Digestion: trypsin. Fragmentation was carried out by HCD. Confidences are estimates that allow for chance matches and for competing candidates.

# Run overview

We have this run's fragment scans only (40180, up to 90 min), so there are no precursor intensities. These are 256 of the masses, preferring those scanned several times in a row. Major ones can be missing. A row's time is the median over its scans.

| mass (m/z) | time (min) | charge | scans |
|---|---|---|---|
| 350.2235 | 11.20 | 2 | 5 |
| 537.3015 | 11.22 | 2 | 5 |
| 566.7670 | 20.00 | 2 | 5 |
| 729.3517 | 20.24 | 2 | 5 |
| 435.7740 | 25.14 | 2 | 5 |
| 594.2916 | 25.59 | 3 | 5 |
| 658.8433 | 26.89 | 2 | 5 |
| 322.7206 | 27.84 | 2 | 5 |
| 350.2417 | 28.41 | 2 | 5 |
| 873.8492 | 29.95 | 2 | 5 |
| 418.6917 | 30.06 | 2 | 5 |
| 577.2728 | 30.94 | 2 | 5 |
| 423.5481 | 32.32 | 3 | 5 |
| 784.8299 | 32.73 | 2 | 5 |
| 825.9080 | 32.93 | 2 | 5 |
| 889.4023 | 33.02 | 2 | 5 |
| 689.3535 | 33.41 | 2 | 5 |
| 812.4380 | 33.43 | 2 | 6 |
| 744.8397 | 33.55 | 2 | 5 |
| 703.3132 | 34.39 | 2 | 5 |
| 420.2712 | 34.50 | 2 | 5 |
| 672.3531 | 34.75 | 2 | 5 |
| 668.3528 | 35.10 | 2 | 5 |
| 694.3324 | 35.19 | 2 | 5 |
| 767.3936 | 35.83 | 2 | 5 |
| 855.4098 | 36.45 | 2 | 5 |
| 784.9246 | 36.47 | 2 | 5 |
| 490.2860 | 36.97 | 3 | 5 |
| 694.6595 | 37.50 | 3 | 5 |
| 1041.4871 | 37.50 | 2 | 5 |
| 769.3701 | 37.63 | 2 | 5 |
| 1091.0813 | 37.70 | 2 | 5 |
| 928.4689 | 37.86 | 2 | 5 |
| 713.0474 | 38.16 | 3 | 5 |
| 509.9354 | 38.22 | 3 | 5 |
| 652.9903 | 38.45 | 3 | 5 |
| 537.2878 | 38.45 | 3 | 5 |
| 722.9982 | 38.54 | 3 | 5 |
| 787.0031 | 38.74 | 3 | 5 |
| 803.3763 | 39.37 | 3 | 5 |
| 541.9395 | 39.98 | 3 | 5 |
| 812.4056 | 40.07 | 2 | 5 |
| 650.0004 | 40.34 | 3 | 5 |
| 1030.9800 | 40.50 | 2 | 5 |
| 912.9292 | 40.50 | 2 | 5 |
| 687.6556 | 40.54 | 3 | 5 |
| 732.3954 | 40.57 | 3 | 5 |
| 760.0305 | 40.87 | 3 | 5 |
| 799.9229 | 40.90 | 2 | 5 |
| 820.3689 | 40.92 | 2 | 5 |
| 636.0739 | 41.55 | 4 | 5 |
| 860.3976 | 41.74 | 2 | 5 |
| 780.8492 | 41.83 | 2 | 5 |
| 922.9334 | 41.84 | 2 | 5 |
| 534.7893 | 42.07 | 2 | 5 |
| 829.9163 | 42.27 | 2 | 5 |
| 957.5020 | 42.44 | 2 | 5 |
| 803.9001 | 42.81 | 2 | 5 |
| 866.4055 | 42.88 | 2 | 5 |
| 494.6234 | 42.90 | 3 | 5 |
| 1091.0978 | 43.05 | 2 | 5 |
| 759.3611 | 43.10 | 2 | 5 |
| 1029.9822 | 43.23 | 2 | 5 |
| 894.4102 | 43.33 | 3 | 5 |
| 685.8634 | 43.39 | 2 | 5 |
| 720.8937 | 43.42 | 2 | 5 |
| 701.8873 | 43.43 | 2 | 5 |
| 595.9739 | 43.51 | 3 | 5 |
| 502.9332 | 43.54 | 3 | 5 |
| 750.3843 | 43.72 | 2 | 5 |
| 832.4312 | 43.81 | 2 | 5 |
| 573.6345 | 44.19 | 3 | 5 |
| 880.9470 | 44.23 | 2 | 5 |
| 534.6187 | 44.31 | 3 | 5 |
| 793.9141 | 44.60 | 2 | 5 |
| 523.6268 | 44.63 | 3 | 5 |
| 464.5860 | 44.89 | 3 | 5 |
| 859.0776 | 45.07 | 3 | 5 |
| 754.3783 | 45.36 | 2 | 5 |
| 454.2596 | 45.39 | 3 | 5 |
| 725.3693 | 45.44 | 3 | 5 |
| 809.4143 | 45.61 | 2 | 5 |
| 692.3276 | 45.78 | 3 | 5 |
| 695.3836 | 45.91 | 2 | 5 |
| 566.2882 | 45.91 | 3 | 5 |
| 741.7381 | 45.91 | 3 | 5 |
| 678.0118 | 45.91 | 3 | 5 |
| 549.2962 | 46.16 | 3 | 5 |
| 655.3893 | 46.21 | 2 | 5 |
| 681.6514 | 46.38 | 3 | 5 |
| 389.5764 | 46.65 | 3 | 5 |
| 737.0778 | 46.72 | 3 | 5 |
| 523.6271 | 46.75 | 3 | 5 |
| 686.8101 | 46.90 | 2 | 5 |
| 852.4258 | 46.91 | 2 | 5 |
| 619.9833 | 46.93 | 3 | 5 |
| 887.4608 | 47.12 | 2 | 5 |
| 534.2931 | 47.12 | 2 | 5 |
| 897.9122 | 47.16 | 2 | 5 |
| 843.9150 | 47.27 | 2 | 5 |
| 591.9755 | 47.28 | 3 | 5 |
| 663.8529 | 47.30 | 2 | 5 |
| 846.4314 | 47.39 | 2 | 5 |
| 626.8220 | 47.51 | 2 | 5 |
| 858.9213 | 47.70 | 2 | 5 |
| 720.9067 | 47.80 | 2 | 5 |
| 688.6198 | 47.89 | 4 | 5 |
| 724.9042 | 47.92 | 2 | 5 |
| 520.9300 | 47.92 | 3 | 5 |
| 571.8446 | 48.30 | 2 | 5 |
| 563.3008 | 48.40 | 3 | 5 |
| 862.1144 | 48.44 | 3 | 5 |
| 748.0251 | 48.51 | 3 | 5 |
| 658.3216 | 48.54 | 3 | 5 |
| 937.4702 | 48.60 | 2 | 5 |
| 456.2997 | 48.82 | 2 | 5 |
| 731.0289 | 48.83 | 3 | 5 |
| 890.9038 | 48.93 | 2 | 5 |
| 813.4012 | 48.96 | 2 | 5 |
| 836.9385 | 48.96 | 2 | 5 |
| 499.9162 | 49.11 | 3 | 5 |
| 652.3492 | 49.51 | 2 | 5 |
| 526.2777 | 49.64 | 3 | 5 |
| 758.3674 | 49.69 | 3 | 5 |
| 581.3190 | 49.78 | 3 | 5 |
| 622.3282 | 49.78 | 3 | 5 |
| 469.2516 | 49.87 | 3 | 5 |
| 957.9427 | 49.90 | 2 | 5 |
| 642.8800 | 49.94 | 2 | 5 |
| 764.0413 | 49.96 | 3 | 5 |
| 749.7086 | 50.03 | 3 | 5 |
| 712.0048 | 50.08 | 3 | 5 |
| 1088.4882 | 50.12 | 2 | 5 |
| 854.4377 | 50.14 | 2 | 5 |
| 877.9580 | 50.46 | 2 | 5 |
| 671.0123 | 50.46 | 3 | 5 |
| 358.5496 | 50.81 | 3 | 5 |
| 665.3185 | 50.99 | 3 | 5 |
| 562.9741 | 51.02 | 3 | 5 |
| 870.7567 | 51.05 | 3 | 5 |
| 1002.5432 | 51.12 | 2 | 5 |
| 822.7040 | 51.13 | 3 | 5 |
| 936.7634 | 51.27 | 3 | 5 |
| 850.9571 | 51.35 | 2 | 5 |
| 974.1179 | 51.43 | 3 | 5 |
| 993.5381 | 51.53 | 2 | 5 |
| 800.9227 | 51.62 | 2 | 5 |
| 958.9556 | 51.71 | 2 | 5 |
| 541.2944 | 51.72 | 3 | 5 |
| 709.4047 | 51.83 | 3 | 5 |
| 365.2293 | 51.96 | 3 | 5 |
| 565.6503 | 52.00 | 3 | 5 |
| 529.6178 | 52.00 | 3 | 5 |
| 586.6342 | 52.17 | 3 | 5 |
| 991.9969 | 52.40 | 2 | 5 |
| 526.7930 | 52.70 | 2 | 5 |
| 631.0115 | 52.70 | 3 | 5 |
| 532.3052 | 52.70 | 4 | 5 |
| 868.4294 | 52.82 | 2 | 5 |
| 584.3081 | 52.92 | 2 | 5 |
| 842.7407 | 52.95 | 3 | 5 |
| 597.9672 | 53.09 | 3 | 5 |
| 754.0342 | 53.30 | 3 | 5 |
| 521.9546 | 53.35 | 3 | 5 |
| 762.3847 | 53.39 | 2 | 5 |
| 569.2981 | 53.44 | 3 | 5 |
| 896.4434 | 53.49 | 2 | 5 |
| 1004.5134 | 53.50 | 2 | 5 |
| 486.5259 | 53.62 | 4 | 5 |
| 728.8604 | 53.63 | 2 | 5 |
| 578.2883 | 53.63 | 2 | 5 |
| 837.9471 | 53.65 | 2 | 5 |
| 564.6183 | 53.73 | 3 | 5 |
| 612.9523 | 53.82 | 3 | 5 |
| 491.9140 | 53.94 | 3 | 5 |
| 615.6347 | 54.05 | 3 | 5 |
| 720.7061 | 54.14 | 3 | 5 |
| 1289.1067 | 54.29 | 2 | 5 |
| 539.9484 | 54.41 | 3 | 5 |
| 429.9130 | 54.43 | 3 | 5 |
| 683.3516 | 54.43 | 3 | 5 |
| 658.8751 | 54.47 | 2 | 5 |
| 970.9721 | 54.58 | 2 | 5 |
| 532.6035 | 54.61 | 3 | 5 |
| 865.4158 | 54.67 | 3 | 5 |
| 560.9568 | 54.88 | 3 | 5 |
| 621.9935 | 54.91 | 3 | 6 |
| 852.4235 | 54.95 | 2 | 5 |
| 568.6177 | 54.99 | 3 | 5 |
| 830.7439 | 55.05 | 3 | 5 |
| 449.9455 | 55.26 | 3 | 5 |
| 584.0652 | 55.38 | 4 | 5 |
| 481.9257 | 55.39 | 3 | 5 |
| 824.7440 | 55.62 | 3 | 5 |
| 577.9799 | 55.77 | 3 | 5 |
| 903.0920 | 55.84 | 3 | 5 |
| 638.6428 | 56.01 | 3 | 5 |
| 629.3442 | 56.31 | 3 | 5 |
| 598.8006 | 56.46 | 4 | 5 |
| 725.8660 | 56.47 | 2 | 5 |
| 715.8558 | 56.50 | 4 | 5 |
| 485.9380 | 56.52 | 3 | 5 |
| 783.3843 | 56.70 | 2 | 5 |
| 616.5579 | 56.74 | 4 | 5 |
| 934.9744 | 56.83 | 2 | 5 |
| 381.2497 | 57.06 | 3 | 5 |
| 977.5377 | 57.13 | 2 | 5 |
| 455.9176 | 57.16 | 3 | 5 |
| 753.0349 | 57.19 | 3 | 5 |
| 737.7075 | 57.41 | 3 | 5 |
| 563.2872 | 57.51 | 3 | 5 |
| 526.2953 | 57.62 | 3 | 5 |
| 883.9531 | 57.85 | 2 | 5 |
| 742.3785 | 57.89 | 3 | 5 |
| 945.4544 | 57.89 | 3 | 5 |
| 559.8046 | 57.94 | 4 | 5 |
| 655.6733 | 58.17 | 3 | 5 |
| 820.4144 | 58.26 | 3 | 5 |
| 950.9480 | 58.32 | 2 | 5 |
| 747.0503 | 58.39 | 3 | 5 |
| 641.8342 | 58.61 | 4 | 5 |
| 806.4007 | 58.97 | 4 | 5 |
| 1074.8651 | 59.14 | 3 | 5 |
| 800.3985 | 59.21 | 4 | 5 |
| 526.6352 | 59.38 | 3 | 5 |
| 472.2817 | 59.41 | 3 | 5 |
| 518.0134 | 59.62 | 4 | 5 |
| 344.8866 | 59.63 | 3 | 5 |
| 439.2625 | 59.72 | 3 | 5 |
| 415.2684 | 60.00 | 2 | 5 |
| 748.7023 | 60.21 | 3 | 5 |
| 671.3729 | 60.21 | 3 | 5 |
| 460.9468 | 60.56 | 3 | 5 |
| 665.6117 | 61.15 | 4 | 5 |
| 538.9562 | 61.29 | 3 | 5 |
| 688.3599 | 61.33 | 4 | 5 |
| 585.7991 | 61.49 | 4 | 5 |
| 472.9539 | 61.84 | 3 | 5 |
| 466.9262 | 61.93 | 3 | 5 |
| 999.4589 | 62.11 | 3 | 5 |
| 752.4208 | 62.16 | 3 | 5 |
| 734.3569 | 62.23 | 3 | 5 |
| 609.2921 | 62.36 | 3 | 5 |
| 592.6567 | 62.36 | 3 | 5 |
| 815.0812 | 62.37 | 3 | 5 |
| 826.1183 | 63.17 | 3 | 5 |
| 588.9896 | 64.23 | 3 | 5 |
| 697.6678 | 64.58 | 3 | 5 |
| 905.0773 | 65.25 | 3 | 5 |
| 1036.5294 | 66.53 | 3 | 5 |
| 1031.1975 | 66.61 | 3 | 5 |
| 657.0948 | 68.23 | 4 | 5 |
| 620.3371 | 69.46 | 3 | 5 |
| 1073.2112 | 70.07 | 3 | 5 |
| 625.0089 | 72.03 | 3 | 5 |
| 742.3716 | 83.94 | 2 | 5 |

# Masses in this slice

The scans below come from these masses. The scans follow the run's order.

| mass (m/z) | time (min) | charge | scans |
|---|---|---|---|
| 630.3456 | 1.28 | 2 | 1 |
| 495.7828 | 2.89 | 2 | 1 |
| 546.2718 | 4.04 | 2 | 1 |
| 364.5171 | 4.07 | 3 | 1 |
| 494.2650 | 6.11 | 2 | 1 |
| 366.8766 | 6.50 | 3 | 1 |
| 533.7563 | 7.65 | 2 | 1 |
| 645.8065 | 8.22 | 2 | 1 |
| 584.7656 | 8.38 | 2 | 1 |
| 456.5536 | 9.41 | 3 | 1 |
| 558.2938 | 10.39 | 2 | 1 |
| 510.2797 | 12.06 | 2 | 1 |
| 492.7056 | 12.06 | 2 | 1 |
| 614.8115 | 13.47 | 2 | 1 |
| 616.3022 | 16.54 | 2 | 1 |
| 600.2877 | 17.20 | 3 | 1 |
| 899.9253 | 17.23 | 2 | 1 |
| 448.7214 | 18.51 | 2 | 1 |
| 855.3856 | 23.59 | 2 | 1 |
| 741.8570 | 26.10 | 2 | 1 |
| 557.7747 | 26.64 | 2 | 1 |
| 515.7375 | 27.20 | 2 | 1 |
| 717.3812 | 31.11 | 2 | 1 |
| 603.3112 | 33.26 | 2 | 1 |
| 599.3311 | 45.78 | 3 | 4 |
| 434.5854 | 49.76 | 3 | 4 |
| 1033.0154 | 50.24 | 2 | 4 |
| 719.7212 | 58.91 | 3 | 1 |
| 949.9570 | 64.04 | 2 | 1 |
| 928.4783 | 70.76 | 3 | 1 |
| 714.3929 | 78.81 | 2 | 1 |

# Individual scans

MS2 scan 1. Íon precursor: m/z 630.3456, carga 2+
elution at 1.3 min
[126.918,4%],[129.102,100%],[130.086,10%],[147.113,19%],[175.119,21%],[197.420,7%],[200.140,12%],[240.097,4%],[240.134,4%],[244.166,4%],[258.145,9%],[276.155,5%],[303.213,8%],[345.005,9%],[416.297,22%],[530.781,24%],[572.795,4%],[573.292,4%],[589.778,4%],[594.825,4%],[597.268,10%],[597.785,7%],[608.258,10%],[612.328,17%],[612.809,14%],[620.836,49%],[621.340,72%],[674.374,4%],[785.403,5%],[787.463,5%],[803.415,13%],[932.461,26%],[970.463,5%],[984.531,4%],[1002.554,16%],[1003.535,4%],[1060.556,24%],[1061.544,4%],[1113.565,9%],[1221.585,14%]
Leading candidate: AKKEEVEAVEK
Conf.: confident, 99%
Next best: none
Interpreted peaks: 129.102 y1-H2O, 130.086 y1-NH3, 147.113 y1, 200.140 b2, 258.145 y2-H2O, 276.155 y2, 530.781 y9++, 594.825 y10++, 621.340 precursor-H2O++, 674.374 y6, 785.403 y7-H2O, 803.415 y7, 932.461 y8, 984.531 b9, 1060.556 y9, 1113.565 b10

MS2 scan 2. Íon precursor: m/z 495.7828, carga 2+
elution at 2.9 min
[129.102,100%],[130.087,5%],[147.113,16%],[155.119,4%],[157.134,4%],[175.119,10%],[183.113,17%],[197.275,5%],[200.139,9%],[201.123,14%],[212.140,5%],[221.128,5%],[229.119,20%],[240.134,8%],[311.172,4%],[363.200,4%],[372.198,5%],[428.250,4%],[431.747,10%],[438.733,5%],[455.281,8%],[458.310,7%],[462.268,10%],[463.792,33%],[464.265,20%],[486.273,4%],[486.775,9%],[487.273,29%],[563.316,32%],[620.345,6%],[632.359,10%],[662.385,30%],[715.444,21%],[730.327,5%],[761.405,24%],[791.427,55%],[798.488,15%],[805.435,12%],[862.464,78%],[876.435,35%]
Leading candidate: KAEVTVTSR
Conf.: confident, 99%
Next best: none
Interpreted peaks: 175.119 y1, 183.113 b2-NH3, 200.139 b2, 201.123 int(VT), 229.119 int(EV), 311.172 b3-H2O, 363.200 y3, 428.250 b4, 462.268 y4, 486.775 precursor-H2O++, 487.273 precursor-NH3++, 563.316 y5, 662.385 y6, 791.427 y7, 862.464 y8

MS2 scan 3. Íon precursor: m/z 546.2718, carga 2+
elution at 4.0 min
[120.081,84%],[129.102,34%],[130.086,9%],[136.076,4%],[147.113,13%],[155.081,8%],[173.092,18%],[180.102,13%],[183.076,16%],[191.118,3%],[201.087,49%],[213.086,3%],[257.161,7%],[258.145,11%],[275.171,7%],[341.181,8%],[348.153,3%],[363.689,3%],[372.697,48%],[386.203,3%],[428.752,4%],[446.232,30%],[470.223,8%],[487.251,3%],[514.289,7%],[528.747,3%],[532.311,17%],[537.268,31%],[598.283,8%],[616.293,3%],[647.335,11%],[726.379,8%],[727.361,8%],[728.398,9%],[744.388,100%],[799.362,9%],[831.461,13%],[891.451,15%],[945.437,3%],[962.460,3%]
Leading candidate: EAFPDKEQK
Conf.: confident, 99%
Next best: none
Interpreted peaks: 120.081 F immonium, 129.102 y1-H2O, 130.086 y1-NH3, 147.113 y1, 173.092 a2, 183.076 b2-H2O, 201.087 b2, 213.086 int(PD), 257.161 y2-H2O, 258.145 y2-NH3, 275.171 y2, 341.181 int(PDK), 348.153 b3, 363.689 y6-H2O++, 372.697 y6++, 386.203 y3-H2O, 446.232 y7++, 470.223 int(PDKE), 532.311 y4, 537.268 precursor-H2O++, 598.283 int(PDKEQ), 647.335 y5, 726.379 y6-H2O, 727.361 y6-NH3, 744.388 y6, 799.362 b7-H2O, 891.451 y7, 945.437 b8

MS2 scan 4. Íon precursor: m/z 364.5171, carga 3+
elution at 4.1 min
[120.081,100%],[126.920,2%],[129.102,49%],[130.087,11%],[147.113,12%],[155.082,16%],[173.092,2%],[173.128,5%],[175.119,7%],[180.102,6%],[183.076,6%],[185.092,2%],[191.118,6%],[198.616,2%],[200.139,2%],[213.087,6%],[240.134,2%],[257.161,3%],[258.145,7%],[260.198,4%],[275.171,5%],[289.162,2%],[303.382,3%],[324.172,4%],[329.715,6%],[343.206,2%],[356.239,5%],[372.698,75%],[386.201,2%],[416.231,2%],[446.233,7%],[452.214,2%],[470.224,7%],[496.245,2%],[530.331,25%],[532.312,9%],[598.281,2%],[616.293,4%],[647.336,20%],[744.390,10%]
The same neutral mass as scan 3, in a different charge state and at about the same time. Recurring here: scan 3's y1, y2, y4, y5, y6, y6++ and y7++.
Leading candidate: EAFPDKEQK
Conf.: confident, 99%
Next best: none
Interpreted peaks: 120.081 F immonium, 129.102 y1-H2O, 130.087 y1-NH3, 147.113 y1, 173.092 a2, 183.076 b2-H2O, 185.092 int(PD-CO), 213.087 int(PD), 257.161 y2-H2O, 258.145 y2-NH3, 275.171 y2, 324.172 y5++, 372.698 y6++, 386.201 y3-H2O, 446.233 y7++, 470.224 int(PDKE), 532.312 y4, 598.281 int(PDKEQ), 647.336 y5, 744.390 y6

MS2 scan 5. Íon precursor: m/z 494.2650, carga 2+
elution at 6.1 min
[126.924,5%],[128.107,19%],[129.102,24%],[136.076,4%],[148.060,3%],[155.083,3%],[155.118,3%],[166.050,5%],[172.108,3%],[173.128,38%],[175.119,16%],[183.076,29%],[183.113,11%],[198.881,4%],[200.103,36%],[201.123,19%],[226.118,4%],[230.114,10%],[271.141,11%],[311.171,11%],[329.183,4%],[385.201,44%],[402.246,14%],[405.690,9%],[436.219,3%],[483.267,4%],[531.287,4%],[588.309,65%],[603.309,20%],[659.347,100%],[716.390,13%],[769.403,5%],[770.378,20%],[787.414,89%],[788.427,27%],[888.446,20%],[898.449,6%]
Leading candidate: VTQAGENLR
Conf.: confident, 99%
Next best: none
Interpreted peaks: 172.108 int(QA-CO), 173.128 a2, 175.119 y1, 183.113 b2-H2O, 200.103 int(QA), 201.123 b2, 230.114 int(TQ), 311.171 b3-H2O, 329.183 b3, 385.201 y7-H2O++, 402.246 y3, 436.219 y8-NH3++, 531.287 y4, 588.309 y5, 659.347 y6, 769.403 y7-H2O, 770.378 y7-NH3, 787.414 y7, 888.446 y8

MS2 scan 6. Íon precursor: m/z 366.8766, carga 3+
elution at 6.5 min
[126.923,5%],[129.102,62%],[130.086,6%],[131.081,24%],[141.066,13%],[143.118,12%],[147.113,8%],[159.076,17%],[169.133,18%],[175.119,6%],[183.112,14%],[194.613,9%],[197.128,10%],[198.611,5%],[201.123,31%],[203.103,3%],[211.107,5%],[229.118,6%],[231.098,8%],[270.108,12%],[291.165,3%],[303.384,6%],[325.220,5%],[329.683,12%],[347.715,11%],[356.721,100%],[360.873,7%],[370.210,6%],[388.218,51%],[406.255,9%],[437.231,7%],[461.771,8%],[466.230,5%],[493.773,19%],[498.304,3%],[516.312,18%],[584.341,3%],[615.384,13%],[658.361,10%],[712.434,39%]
Leading candidate: GTEVPVKPGSK
Conf.: confident, 99%
Next best: none
Interpreted peaks: 129.102 y1-H2O, 130.086 y1-NH3, 131.081 a2, 141.066 b2-H2O, 147.113 y1, 159.076 b2, 169.133 int(VP-CO), 194.613 y4++, 197.128 int(VP), 201.123 int(EV-CO), 203.103 int(TE-CO), 211.107 int(EV-H2O), 229.118 int(EV), 231.098 int(TE), 270.108 b3-H2O, 291.165 y3, 325.220 int(PVK), 347.715 y7-H2O++, 356.721 y7++, 360.873 precursor-H2O+++, 370.210 y4-H2O, 388.218 y4, 406.255 y8++, 461.771 y9-H2O++, 466.230 b5-H2O, 498.304 y5-H2O, 516.312 y5, 615.384 y6, 712.434 y7

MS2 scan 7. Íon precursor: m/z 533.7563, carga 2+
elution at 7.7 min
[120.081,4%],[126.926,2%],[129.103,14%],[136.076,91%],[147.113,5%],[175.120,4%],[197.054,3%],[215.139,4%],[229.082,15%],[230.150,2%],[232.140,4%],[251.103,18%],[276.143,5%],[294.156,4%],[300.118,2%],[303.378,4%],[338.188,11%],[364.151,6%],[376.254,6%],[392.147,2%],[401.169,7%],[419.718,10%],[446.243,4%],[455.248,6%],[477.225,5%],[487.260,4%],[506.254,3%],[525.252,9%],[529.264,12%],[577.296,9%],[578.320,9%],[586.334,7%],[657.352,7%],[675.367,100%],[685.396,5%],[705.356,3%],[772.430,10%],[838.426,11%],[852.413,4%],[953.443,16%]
Leading candidate: (+42.01)-ADYPSDTKK
Conf.: confident, 99%
Next best: none
Interpreted peaks: 129.103 y1-H2O, 136.076 Y immonium, 147.113 y1, 229.082 b2, 230.150 int(TK), 300.118 int(PSD), 338.188 y6++, 364.151 a3, 376.254 y3, 392.147 b3, 401.169 int(PSDT), 419.718 y7++, 477.225 y8++, 529.264 int(PSDTK), 578.320 y5, 657.352 y6-H2O, 675.367 y6, 838.426 y7, 953.443 y8

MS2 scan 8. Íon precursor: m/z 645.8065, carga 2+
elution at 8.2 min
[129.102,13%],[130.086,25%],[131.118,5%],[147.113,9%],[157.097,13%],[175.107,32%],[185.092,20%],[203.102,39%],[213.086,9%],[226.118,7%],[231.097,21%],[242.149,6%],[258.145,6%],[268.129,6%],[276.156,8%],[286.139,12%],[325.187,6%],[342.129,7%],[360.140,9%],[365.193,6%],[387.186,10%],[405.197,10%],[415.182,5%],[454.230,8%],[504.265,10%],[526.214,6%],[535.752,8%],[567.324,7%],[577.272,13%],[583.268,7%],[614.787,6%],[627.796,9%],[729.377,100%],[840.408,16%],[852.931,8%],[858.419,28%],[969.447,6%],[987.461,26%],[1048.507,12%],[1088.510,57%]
Leading candidate: TTTEEPQVEEK
Conf.: confident, 99%
Next best: none
Interpreted peaks: 129.102 y1-H2O, 130.086 y1-NH3, 147.113 y1, 175.107 a2, 185.092 b2-H2O, 203.102 b2, 213.086 int(TE-H2O), 226.118 int(PQ), 231.097 int(TE), 258.145 y2-H2O, 276.156 y2, 286.139 b3-H2O, 325.187 int(PQV), 342.129 int(TEE-H2O), 360.140 int(TEE), 365.193 y6++, 387.186 y3-H2O, 405.197 y3, 415.182 b4-H2O, 454.230 int(EPQV), 504.265 y4, 535.752 y9-H2O++, 583.268 int(PQVEE), 729.377 y6, 840.408 y7-H2O, 858.419 y7, 969.447 y8-H2O, 987.461 y8, 1088.510 y9

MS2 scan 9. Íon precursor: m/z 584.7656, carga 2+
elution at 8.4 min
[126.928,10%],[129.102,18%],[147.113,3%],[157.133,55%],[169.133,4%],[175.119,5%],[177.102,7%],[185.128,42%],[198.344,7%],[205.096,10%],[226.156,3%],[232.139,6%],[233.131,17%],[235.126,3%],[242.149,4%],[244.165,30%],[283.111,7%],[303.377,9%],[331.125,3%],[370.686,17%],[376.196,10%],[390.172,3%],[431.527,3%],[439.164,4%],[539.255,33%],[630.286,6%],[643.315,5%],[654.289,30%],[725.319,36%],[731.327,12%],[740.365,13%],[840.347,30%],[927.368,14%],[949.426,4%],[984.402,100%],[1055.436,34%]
Leading candidate: LAGSDADYSNR
Conf.: confident, 99%
Next best: none
Interpreted peaks: 157.133 a2, 175.119 y1, 185.128 b2, 242.149 b3, 331.125 int(AGSD), 376.196 y3, 539.255 y4, 654.289 y5, 725.319 y6, 840.347 y7, 927.368 y8, 984.402 y9, 1055.436 y10

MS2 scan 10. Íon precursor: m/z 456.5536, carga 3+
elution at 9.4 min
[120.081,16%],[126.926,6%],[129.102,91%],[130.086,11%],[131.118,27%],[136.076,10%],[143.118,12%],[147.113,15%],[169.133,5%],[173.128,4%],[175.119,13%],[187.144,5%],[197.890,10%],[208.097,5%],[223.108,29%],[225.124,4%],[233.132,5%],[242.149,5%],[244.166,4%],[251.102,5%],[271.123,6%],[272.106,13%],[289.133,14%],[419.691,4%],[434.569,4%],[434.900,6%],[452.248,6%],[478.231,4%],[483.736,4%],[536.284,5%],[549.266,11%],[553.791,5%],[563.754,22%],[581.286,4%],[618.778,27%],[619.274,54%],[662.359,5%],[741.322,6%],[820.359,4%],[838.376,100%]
Leading candidate: LQC(+57.02)KPC(+57.02)ETGFK
Conf.: confident, 99%
Next best: none
Interpreted peaks: 120.081 F immonium, 129.102 y1-H2O, 130.086 y1-NH3, 147.113 y1, 225.124 b2-NH3, 242.149 b2, 289.133 int(C(+57.02)K), 419.691 y7++, 452.248 y4, 483.736 y8++, 563.754 y9++, 581.286 y5, 618.778 y10-H2O++, 619.274 y10-NH3++, 741.322 y6, 820.359 y7-H2O, 838.376 y7

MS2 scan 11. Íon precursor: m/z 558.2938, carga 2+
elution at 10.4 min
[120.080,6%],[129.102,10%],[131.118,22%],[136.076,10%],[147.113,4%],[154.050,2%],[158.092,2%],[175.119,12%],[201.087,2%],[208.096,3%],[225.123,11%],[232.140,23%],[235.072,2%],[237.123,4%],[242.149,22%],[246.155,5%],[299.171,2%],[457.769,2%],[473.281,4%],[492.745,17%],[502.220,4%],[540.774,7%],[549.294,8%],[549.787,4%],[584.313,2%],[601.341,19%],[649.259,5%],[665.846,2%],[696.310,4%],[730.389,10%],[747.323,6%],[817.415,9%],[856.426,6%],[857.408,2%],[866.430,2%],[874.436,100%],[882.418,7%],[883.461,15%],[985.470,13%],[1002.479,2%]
Leading candidate: LQGSEGANIAR
Conf.: confident, 99%
Next best: none
Interpreted peaks: 158.092 y1-NH3, 175.119 y1, 225.123 b2-NH3, 242.149 b2, 246.155 y2, 299.171 b3, 473.281 y4, 492.745 y10-H2O++, 584.313 y6-NH3, 601.341 y6, 730.389 y7, 817.415 y8, 856.426 y9-H2O, 857.408 y9-NH3, 874.436 y9, 985.470 y10-NH3

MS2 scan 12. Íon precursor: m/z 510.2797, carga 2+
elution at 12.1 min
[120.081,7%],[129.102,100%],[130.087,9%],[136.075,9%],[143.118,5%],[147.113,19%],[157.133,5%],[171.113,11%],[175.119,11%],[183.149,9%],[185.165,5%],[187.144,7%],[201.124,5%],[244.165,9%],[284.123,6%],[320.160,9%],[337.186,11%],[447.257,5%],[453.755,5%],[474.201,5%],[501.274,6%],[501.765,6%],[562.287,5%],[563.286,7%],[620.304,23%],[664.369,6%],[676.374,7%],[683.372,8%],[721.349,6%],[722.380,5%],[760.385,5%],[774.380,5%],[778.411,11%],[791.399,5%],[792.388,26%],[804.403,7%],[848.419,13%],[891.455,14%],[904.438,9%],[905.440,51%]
Leading candidate: KVATPADW(+3.99)K
Conf.: probable, 90%
Next best: none
Interpreted peaks: 129.102 y1-H2O, 130.087 y1-NH3, 147.113 y1, 284.123 int(PAD), 320.160 y2-NH3, 337.186 y2, 474.201 int(PADW(+3.99)), 501.274 precursor-H2O++, 501.765 precursor-NH3++, 620.304 y5, 683.372 b7, 721.349 y6, 774.380 y7-H2O, 792.388 y7, 891.455 y8

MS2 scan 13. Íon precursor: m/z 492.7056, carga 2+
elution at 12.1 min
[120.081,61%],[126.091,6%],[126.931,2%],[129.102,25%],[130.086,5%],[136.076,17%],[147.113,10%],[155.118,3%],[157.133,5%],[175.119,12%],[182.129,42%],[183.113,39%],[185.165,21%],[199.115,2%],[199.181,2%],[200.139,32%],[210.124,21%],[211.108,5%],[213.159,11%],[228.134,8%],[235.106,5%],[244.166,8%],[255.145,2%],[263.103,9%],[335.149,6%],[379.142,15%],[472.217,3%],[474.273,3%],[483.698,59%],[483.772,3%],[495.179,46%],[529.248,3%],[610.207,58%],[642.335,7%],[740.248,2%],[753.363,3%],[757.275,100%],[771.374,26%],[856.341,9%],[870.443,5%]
Leading candidate: QVFDC(+57.02)C(+57.02)R
Conf.: confident, 99%
Next best: none
Interpreted peaks: 120.081 F immonium, 175.119 y1, 200.139 a2, 210.124 b2-H2O, 211.108 b2-NH3, 228.134 b2, 235.106 int(FD-CO), 263.103 int(FD), 335.149 y2, 379.142 y5++, 472.217 b4-H2O, 483.698 precursor-H2O++, 495.179 y3, 610.207 y4, 740.248 y5-NH3, 757.275 y5, 856.341 y6

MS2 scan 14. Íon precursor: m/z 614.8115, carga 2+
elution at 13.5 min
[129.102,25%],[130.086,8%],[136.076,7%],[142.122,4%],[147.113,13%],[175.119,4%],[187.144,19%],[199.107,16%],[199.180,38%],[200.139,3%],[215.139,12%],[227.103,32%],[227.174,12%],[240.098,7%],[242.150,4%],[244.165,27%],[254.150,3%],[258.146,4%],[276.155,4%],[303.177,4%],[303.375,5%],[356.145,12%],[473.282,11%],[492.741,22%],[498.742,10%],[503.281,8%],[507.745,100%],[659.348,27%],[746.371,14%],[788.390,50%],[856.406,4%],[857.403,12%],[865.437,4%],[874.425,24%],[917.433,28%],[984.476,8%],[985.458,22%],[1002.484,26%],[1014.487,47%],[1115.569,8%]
Leading candidate: none found

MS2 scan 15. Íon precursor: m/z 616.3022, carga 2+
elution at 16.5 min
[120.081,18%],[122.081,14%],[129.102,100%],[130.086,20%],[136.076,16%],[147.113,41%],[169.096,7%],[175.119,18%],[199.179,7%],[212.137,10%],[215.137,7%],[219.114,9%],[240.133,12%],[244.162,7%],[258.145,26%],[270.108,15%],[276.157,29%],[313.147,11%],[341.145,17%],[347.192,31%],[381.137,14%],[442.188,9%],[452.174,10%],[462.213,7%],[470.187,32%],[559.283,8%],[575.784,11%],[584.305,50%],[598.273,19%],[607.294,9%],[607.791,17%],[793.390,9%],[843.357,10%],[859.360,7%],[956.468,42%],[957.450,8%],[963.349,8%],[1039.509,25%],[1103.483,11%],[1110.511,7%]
Leading candidate: KM(+15.99)YEQFLEK
Conf.: probable, 90%
Next best: none
Interpreted peaks: 120.081 F immonium, 129.102 y1-H2O, 130.086 y1-NH3, 136.076 Y immonium, 147.113 y1, 212.137 b2-CH4SO, 258.145 y2-H2O, 276.157 y2, 584.305 precursor-CH4SO++, 607.294 precursor-H2O++, 607.791 precursor-NH3++, 843.357 b6, 956.468 b7, 1039.509 y8-CH4SO

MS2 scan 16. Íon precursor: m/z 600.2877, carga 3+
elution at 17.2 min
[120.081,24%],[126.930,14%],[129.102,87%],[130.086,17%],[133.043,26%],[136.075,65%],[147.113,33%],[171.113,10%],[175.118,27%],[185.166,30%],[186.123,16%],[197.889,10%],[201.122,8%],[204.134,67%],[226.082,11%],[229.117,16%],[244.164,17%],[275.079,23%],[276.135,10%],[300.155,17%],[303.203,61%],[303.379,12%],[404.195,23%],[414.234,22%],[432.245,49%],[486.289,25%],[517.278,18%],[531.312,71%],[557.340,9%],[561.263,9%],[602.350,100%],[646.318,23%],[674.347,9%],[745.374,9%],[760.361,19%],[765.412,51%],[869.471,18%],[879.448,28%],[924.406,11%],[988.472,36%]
Leading candidate: M(+15.99)KQLENC(+57.02)NYAVEVGK
Conf.: confident, 99%
Next best: none
Interpreted peaks: 129.102 y1-H2O, 130.086 y1-NH3, 133.043 C(cam) immonium, 136.075 Y immonium, 147.113 y1, 171.113 int(AV), 186.123 y2-H2O, 201.122 int(VE-CO), 204.134 y2, 229.117 int(VE), 275.079 int(NC(+57.02)), 276.135 b2, 300.155 int(AVE), 303.203 y3, 404.195 b3, 414.234 y4-H2O, 432.245 y4, 517.278 b4, 531.312 y5, 602.350 y6, 646.318 b5, 760.361 b6, 765.412 y7, 879.448 y8

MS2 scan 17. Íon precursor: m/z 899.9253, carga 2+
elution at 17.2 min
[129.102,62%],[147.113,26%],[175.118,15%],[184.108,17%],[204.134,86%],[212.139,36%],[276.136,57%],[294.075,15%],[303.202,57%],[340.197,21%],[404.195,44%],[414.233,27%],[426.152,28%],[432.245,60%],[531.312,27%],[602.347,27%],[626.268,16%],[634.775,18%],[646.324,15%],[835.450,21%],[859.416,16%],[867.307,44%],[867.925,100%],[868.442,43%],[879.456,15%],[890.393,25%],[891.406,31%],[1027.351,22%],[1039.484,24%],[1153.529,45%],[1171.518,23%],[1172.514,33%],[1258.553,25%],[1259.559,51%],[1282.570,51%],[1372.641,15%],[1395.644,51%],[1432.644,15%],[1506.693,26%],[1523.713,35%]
The same neutral mass as scan 16, at another charge and at about the same time. Shared peaks include scan 16's b5, y1, y2, y3, y4, y5, y6 and y8.
Leading candidate: M(+15.99)KQLENC(+57.02)NYAVEVGK
Conf.: confident, 99%
Next best: none
Interpreted peaks: 129.102 y1-H2O, 147.113 y1, 204.134 y2, 212.139 b2-CH4SO, 276.136 b2, 303.202 y3, 340.197 b3-CH4SO, 404.195 b3, 414.233 y4-H2O, 432.245 y4, 531.312 y5, 602.347 y6, 634.775 b10++, 646.324 b5, 867.925 precursor-CH4SO++, 879.456 y8, 891.406 precursor-NH3++, 1039.484 y9, 1153.529 y10, 1282.570 y11, 1395.644 y12, 1432.644 b12-CH4SO, 1506.693 y13-NH3, 1523.713 y13

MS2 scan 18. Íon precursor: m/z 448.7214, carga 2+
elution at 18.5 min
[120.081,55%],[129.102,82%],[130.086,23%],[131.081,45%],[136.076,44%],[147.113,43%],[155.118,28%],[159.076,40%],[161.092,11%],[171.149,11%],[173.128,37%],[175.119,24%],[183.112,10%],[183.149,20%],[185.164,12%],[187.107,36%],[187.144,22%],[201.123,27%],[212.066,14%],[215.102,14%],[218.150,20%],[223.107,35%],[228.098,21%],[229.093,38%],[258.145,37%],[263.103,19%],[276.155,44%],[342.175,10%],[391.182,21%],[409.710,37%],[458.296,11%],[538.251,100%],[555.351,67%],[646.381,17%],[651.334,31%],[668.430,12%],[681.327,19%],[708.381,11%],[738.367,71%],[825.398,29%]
Leading candidate: ASSIFDEK
Conf.: confident, 99%
Next best: none
Interpreted peaks: 120.081 F immonium, 129.102 y1-H2O, 130.086 y1-NH3, 131.081 a2, 147.113 y1, 159.076 b2, 173.128 int(SI-CO), 183.112 int(SI-H2O), 201.123 int(SI), 228.098 b3-H2O, 258.145 y2-H2O, 263.103 int(FD), 276.155 y2, 391.182 y3, 538.251 y4, 651.334 y5, 738.367 y6, 825.398 y7

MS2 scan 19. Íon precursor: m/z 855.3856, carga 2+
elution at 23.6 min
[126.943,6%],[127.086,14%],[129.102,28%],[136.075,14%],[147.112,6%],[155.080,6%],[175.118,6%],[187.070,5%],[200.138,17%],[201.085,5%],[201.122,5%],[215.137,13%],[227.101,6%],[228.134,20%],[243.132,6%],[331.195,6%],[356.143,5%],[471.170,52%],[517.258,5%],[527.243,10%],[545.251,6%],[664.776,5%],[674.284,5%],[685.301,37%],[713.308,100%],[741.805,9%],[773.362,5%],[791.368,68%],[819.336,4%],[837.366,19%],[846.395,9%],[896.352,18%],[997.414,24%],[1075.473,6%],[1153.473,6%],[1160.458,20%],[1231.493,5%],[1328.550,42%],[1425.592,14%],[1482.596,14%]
Leading candidate: NLGPPAYTGSC(+57.02)C(+57.02)SPTK
Conf.: confident, 99%
Next best: none
Interpreted peaks: 127.086 int(GP-CO), 129.102 y1-H2O, 136.075 Y immonium, 147.112 y1, 155.080 int(GP), 200.138 a2, 228.134 b2, 664.776 y12++, 713.308 y13++, 741.805 y14++, 896.352 y8, 997.414 y9, 1160.458 y10, 1231.493 y11, 1328.550 y12, 1425.592 y13, 1482.596 y14

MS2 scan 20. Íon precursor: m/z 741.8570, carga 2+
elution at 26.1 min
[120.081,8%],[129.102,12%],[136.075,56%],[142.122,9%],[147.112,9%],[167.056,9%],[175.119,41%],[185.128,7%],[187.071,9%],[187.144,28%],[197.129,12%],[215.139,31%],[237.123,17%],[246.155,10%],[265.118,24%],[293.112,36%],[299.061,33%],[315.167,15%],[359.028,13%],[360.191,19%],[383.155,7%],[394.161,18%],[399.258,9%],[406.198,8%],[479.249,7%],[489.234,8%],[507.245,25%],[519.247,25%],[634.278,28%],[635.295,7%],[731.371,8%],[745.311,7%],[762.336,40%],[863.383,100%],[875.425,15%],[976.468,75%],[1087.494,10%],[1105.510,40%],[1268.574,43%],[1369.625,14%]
Leading candidate: ITYELTQDTQDR
Conf.: confident, 99%
Next best: none
Interpreted peaks: 136.075 Y immonium, 175.119 y1, 187.144 a2, 197.129 b2-H2O, 215.139 b2, 237.123 int(TY-CO), 265.118 int(TY), 293.112 int(YE), 360.191 b3-H2O, 394.161 int(TYE), 406.198 int(YEL), 479.249 a4, 489.234 b4-H2O, 507.245 b4, 519.247 y4, 634.278 y5, 745.311 y6-NH3, 762.336 y6, 863.383 y7, 976.468 y8, 1087.494 y9-H2O, 1105.510 y9, 1268.574 y10, 1369.625 y11

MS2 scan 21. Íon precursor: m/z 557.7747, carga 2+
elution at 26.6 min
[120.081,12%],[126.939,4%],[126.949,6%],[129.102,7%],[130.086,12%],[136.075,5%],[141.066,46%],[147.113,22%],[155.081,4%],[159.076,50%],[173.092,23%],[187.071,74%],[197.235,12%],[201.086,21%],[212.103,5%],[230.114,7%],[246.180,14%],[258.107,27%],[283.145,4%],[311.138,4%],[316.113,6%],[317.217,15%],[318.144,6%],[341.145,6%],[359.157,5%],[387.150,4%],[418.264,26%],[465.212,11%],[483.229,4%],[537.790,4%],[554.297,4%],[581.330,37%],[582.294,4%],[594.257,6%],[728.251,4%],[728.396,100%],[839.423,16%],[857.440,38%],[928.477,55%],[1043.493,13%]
Leading candidate: ADAEFYTAVK
Conf.: confident, 99%
Next best: none
Interpreted peaks: 120.081 F immonium, 129.102 y1-H2O, 130.086 y1-NH3, 136.075 Y immonium, 147.113 y1, 155.081 int(TA-H2O), 159.076 a2, 173.092 int(TA), 187.071 b2, 201.086 int(AE), 230.114 a3, 246.180 y2, 258.107 b3, 283.145 int(FY-CO), 311.138 int(FY), 316.113 int(DAE), 317.217 y3, 359.157 a4, 387.150 b4, 418.264 y4, 581.330 y5, 728.396 y6, 839.423 y7-H2O, 857.440 y7, 928.477 y8, 1043.493 y9

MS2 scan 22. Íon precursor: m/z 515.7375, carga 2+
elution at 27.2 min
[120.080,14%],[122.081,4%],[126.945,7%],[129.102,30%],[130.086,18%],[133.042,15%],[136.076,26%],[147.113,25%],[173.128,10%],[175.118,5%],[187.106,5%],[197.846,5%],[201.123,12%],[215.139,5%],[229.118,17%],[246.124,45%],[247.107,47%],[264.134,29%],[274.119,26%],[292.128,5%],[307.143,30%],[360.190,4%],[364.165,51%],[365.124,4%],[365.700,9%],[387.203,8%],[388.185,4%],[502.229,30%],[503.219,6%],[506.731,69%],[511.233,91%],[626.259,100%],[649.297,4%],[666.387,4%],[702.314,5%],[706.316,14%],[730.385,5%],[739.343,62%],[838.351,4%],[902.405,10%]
Leading candidate: QYIDFGC(+57.02)K
Conf.: confident, 99%
Next best: none
Interpreted peaks: 120.080 F immonium, 129.102 y1-H2O, 130.086 y1-NH3, 133.042 C(cam) immonium, 136.076 Y immonium, 147.113 y1, 201.123 int(ID-CO), 229.118 int(ID), 264.134 a2, 274.119 b2-H2O, 292.128 b2, 307.143 y2, 364.165 y3, 365.124 int(FGC(+57.02)), 387.203 b3-H2O, 388.185 b3-NH3, 502.229 b4-H2O, 506.731 precursor-H2O++, 511.233 y4, 626.259 y5, 649.297 b5-H2O, 706.316 b6-H2O, 739.343 y6, 902.405 y7

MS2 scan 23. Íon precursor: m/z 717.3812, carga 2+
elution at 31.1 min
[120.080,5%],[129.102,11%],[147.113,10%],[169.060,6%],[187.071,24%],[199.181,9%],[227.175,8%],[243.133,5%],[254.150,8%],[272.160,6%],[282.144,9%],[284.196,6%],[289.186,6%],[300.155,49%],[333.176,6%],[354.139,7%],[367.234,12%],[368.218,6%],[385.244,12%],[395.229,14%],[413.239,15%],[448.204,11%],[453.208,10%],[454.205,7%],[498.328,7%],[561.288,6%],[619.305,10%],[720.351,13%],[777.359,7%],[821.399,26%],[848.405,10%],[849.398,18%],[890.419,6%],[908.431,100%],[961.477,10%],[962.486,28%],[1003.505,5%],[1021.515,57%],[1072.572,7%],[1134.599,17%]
Leading candidate: EGLLLSTTSNEAAK
Conf.: confident, 99%
Next best: none
Interpreted peaks: 129.102 y1-H2O, 147.113 y1, 169.060 b2-H2O, 187.071 b2, 199.181 int(LL-CO), 227.175 int(LL), 272.160 a3, 282.144 b3-H2O, 284.196 int(GLL), 289.186 y3, 300.155 b3, 385.244 a4, 395.229 b4-H2O, 413.239 b4, 619.305 y6, 720.351 y7, 821.399 y8, 890.419 y9-H2O, 908.431 y9, 1003.505 y10-H2O, 1021.515 y10, 1134.599 y11

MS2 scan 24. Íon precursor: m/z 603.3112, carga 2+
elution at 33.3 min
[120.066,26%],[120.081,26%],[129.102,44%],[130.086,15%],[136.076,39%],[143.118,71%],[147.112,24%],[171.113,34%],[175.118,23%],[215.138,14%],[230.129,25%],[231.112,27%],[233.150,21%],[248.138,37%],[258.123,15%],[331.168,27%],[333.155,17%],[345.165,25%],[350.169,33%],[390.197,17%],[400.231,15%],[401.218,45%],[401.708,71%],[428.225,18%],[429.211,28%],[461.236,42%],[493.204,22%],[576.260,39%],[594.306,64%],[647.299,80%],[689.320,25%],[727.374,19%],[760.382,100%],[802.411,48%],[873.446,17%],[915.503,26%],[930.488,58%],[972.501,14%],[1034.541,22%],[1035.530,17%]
Leading candidate: QFGILADANEK
Conf.: confident, 99%
Next best: none
Interpreted peaks: 120.081 F immonium, 129.102 y1-H2O, 130.086 y1-NH3, 143.118 int(GI-CO), 147.112 y1, 171.113 int(GI), 248.138 a2, 258.123 b2-H2O, 333.155 b3, 390.197 y3, 428.225 b4-H2O, 429.211 b4-NH3, 461.236 y4, 576.260 y5, 594.306 precursor-H2O++, 647.299 y6, 727.374 b7-H2O, 760.382 y7, 930.488 y9

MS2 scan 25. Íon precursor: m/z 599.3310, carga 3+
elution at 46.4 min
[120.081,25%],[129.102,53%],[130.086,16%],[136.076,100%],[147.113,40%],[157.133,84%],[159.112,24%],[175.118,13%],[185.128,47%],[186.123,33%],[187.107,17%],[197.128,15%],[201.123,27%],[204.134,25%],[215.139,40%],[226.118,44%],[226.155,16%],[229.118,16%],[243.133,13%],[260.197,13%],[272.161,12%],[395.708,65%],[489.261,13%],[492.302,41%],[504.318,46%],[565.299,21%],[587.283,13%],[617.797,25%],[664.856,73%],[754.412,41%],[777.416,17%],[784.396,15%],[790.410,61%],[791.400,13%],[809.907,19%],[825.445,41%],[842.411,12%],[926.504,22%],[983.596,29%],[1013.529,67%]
Leading candidate: unidentified

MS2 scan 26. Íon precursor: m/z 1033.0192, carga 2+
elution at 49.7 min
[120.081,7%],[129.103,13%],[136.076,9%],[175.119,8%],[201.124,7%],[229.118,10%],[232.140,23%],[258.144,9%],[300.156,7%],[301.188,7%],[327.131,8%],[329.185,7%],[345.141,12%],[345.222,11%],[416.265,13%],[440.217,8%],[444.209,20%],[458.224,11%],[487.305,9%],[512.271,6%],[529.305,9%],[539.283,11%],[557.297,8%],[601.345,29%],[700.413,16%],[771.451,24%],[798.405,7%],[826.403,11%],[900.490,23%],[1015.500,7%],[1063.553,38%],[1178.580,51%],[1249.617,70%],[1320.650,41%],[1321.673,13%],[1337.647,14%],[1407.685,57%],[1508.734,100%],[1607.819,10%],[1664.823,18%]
Leading candidate: IDATGVTSAADYEAVNAAIGR
Conf.: confident, 99%
Next best: none
Interpreted peaks: 136.076 Y immonium, 175.119 y1, 201.124 a2, 229.118 b2, 232.140 y2, 258.144 int(TGV), 300.156 b3, 329.185 int(ATGV), 345.141 int(DATG), 345.222 y3, 416.265 y4, 440.217 b5-H2O, 458.224 b5, 487.305 y5, 539.283 b6-H2O, 557.297 b6, 601.345 y6, 700.413 y7, 771.451 y8, 798.405 b9-H2O, 900.490 y9, 1063.553 y10, 1178.580 y11, 1249.617 y12, 1320.650 y13, 1407.685 y14, 1508.734 y15, 1607.819 y16, 1664.823 y17

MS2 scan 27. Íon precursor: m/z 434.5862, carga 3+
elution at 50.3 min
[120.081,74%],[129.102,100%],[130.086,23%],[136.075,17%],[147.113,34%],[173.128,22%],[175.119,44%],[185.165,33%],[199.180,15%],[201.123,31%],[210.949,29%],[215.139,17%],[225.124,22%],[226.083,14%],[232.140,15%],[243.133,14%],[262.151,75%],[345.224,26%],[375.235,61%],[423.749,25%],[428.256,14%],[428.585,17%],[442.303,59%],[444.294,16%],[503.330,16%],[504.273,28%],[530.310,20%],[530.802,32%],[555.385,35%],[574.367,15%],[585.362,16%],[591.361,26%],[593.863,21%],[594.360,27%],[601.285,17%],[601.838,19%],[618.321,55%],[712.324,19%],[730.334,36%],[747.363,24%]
Leading candidate: KLTVIENELSR
Conf.: confident, 99%
Next best: none
Interpreted peaks: 175.119 y1, 262.151 y2, 375.235 y3, 428.585 precursor-H2O+++, 442.303 b4, 504.273 y4, 555.385 b5, 618.321 y5, 730.334 y6-NH3, 747.363 y6

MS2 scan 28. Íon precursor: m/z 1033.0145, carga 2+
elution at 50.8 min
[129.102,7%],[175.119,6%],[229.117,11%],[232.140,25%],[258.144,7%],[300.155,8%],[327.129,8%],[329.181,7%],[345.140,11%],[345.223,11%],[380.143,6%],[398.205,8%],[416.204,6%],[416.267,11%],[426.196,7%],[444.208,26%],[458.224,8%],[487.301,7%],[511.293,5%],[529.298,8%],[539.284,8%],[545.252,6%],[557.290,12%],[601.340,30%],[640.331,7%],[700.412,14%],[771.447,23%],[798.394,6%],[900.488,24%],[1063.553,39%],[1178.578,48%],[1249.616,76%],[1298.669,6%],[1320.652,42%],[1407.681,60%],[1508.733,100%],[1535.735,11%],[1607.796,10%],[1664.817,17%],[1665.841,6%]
The same precursor as scan 26. Shared peaks include that scan's y10, y11, y12, y13, y14, y15, y16 and y17.
Leading candidate: IDATGVTSAADYEAVNAAIGR
Conf.: confident, 99%
Next best: none
Interpreted peaks: 175.119 y1, 229.117 b2, 232.140 y2, 258.144 int(TGV), 300.155 b3, 329.181 int(ATGV), 345.140 int(DATG), 345.223 y3, 458.224 b5, 487.301 y5, 529.298 a6, 539.284 b6-H2O, 557.290 b6, 601.340 y6, 640.331 b7-H2O, 700.412 y7, 771.447 y8, 798.394 b9-H2O, 900.488 y9, 1063.553 y10, 1178.578 y11, 1249.616 y12, 1320.652 y13, 1407.681 y14, 1508.733 y15, 1607.796 y16, 1664.817 y17

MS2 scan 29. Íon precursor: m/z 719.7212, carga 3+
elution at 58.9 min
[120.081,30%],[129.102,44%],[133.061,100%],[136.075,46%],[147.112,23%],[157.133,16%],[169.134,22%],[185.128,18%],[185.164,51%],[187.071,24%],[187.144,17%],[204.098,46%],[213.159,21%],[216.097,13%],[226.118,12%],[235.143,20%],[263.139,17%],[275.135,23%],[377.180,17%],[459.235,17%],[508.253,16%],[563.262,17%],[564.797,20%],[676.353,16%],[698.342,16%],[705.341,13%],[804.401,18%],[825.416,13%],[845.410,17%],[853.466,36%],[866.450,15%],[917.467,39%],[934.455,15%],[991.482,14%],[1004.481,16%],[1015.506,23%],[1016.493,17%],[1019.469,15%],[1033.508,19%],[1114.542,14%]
Leading candidate: LVEKPQPIM(+15.99)LGPNDFSNIK via the M+1 peak
Conf.: possible, 60%
Next best: something unlisted - possible, 40%
Interpreted peaks: 120.081 F immonium, 129.102 y1-H2O, 147.112 y1, 185.164 a2, 213.159 b2, 934.455 y8, 991.482 y9

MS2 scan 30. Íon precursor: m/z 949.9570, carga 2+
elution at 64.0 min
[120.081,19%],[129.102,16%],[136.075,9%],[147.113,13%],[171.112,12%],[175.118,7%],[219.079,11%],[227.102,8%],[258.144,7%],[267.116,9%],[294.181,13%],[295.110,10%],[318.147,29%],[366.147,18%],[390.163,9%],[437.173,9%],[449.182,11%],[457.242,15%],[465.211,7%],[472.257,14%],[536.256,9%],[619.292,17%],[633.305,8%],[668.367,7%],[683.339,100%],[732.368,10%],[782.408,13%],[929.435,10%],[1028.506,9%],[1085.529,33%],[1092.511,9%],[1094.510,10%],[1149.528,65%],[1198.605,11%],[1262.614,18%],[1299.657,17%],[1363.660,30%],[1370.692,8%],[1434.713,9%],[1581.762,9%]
Leading candidate: VAM(+15.99)FATIGYM(+15.99)VPEYFK
Conf.: confident, 99%
Next best: none
Interpreted peaks: 120.081 F immonium, 129.102 y1-H2O, 136.075 Y immonium, 147.113 y1, 171.112 b2, 219.079 int(AM(+15.99)), 227.102 int(PE), 267.116 int(M(+15.99)F-CO), 294.181 y2, 295.110 int(M(+15.99)F), 318.147 b3, 366.147 int(AM(+15.99)F), 390.163 int(PEY), 457.242 y3, 465.211 b4, 472.257 b5-CH4SO, 536.256 b5, 619.292 b6-H2O, 683.339 y5, 732.368 b7-H2O, 782.408 y6, 929.435 y7, 1028.506 y8-CH4SO, 1085.529 y9-CH4SO, 1092.511 y8, 1149.528 y9, 1198.605 y10-CH4SO, 1262.614 y10, 1299.657 y11-CH4SO, 1363.660 y11, 1370.692 y12-CH4SO, 1434.713 y12, 1581.762 y13

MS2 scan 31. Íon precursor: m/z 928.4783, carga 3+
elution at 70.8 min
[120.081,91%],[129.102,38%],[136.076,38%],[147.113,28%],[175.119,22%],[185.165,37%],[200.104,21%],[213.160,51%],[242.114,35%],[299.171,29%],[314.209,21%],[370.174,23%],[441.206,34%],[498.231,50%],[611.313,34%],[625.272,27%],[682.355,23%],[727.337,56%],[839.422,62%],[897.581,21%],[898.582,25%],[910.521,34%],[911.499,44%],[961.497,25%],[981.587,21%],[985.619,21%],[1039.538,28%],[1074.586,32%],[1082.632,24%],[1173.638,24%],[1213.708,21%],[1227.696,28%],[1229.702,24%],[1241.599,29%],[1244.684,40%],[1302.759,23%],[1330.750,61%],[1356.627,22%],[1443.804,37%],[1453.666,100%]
Leading candidate: VLTPFRAPVTFTPDSDSITIDFTDK
Conf.: confident, 99%
Next best: none
Interpreted peaks: 120.081 F immonium, 129.102 y1-H2O, 147.113 y1, 185.165 a2, 213.160 b2, 314.209 b3, 625.272 y5, 727.337 y13++, 839.422 y7, 981.587 b9, 1039.538 y9, 1082.632 b10, 1229.702 b11, 1241.599 y11, 1302.759 a12, 1330.750 b12, 1356.627 y12, 1453.666 y13

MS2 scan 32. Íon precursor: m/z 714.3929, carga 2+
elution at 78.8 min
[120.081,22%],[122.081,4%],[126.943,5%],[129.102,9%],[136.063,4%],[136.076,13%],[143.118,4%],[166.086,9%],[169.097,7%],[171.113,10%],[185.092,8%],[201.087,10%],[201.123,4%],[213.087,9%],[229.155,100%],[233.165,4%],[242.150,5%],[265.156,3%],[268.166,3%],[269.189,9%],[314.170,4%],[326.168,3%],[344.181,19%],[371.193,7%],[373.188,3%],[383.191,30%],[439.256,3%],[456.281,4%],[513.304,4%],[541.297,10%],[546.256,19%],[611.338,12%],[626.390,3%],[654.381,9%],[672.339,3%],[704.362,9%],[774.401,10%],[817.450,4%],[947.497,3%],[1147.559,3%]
Leading candidate: GIAELGIYPAVDPL
Conf.: confident, 99%
Next best: none
Interpreted peaks: 136.076 Y immonium, 143.118 a2, 169.097 int(PA), 171.113 b2, 185.092 int(DP-CO), 201.087 int(AE), 213.087 int(DP), 229.155 y2, 242.150 b3, 268.166 int(PAV), 314.170 int(IAE), 326.168 y3-H2O, 344.181 y3, 371.193 b4, 383.191 int(PAVD), 513.304 a6, 541.297 b6, 611.338 y6, 626.390 a7, 654.381 b7, 774.401 y7, 817.450 b8

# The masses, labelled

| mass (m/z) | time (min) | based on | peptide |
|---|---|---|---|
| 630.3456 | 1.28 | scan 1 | AKKEEVEAVEK |
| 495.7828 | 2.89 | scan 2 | KAEVTVTSR |
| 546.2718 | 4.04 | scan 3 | EAFPDKEQK |
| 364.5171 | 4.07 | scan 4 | EAFPDKEQK |
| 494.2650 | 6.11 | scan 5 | VTQAGENLR |
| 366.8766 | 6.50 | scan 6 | GTEVPVKPGSK |
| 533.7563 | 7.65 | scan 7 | (+42.01)-ADYPSDTKK |
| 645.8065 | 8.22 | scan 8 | TTTEEPQVEEK |
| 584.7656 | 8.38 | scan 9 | LAGSDADYSNR |
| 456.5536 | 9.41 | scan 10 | LQC(+57.02)KPC(+57.02)ETGFK |
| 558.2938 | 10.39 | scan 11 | LQGSEGANIAR |
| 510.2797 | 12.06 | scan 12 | KVATPADW(+3.99)K |
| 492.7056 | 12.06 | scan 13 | QVFDC(+57.02)C(+57.02)R |
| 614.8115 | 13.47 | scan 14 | unlabelled |
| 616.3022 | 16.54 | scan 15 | KM(+15.99)YEQFLEK |
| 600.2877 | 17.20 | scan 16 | M(+15.99)KQLENC(+57.02)NYAVEVGK |
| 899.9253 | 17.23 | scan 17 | M(+15.99)KQLENC(+57.02)NYAVEVGK |
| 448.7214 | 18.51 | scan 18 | ASSIFDEK |
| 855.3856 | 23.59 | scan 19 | NLGPPAYTGSC(+57.02)C(+57.02)SPTK |
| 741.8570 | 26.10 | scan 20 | ITYELTQDTQDR |
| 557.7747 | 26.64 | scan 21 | ADAEFYTAVK |
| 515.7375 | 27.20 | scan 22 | QYIDFGC(+57.02)K |
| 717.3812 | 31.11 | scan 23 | EGLLLSTTSNEAAK |
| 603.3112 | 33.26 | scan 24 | QFGILADANEK |
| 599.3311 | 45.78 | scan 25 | unlabelled |
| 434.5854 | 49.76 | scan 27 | KLTVIENELSR |
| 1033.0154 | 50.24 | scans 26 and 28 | IDATGVTSAADYEAVNAAIGR |
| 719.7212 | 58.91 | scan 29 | LVEKPQPIM(+15.99)LGPNDFSNIK via the M+1 peak (uncertain) |
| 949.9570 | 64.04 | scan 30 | VAM(+15.99)FATIGYM(+15.99)VPEYFK |
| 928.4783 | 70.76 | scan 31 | VLTPFRAPVTFTPDSDSITIDFTDK |
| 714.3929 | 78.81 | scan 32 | GIAELGIYPAVDPL |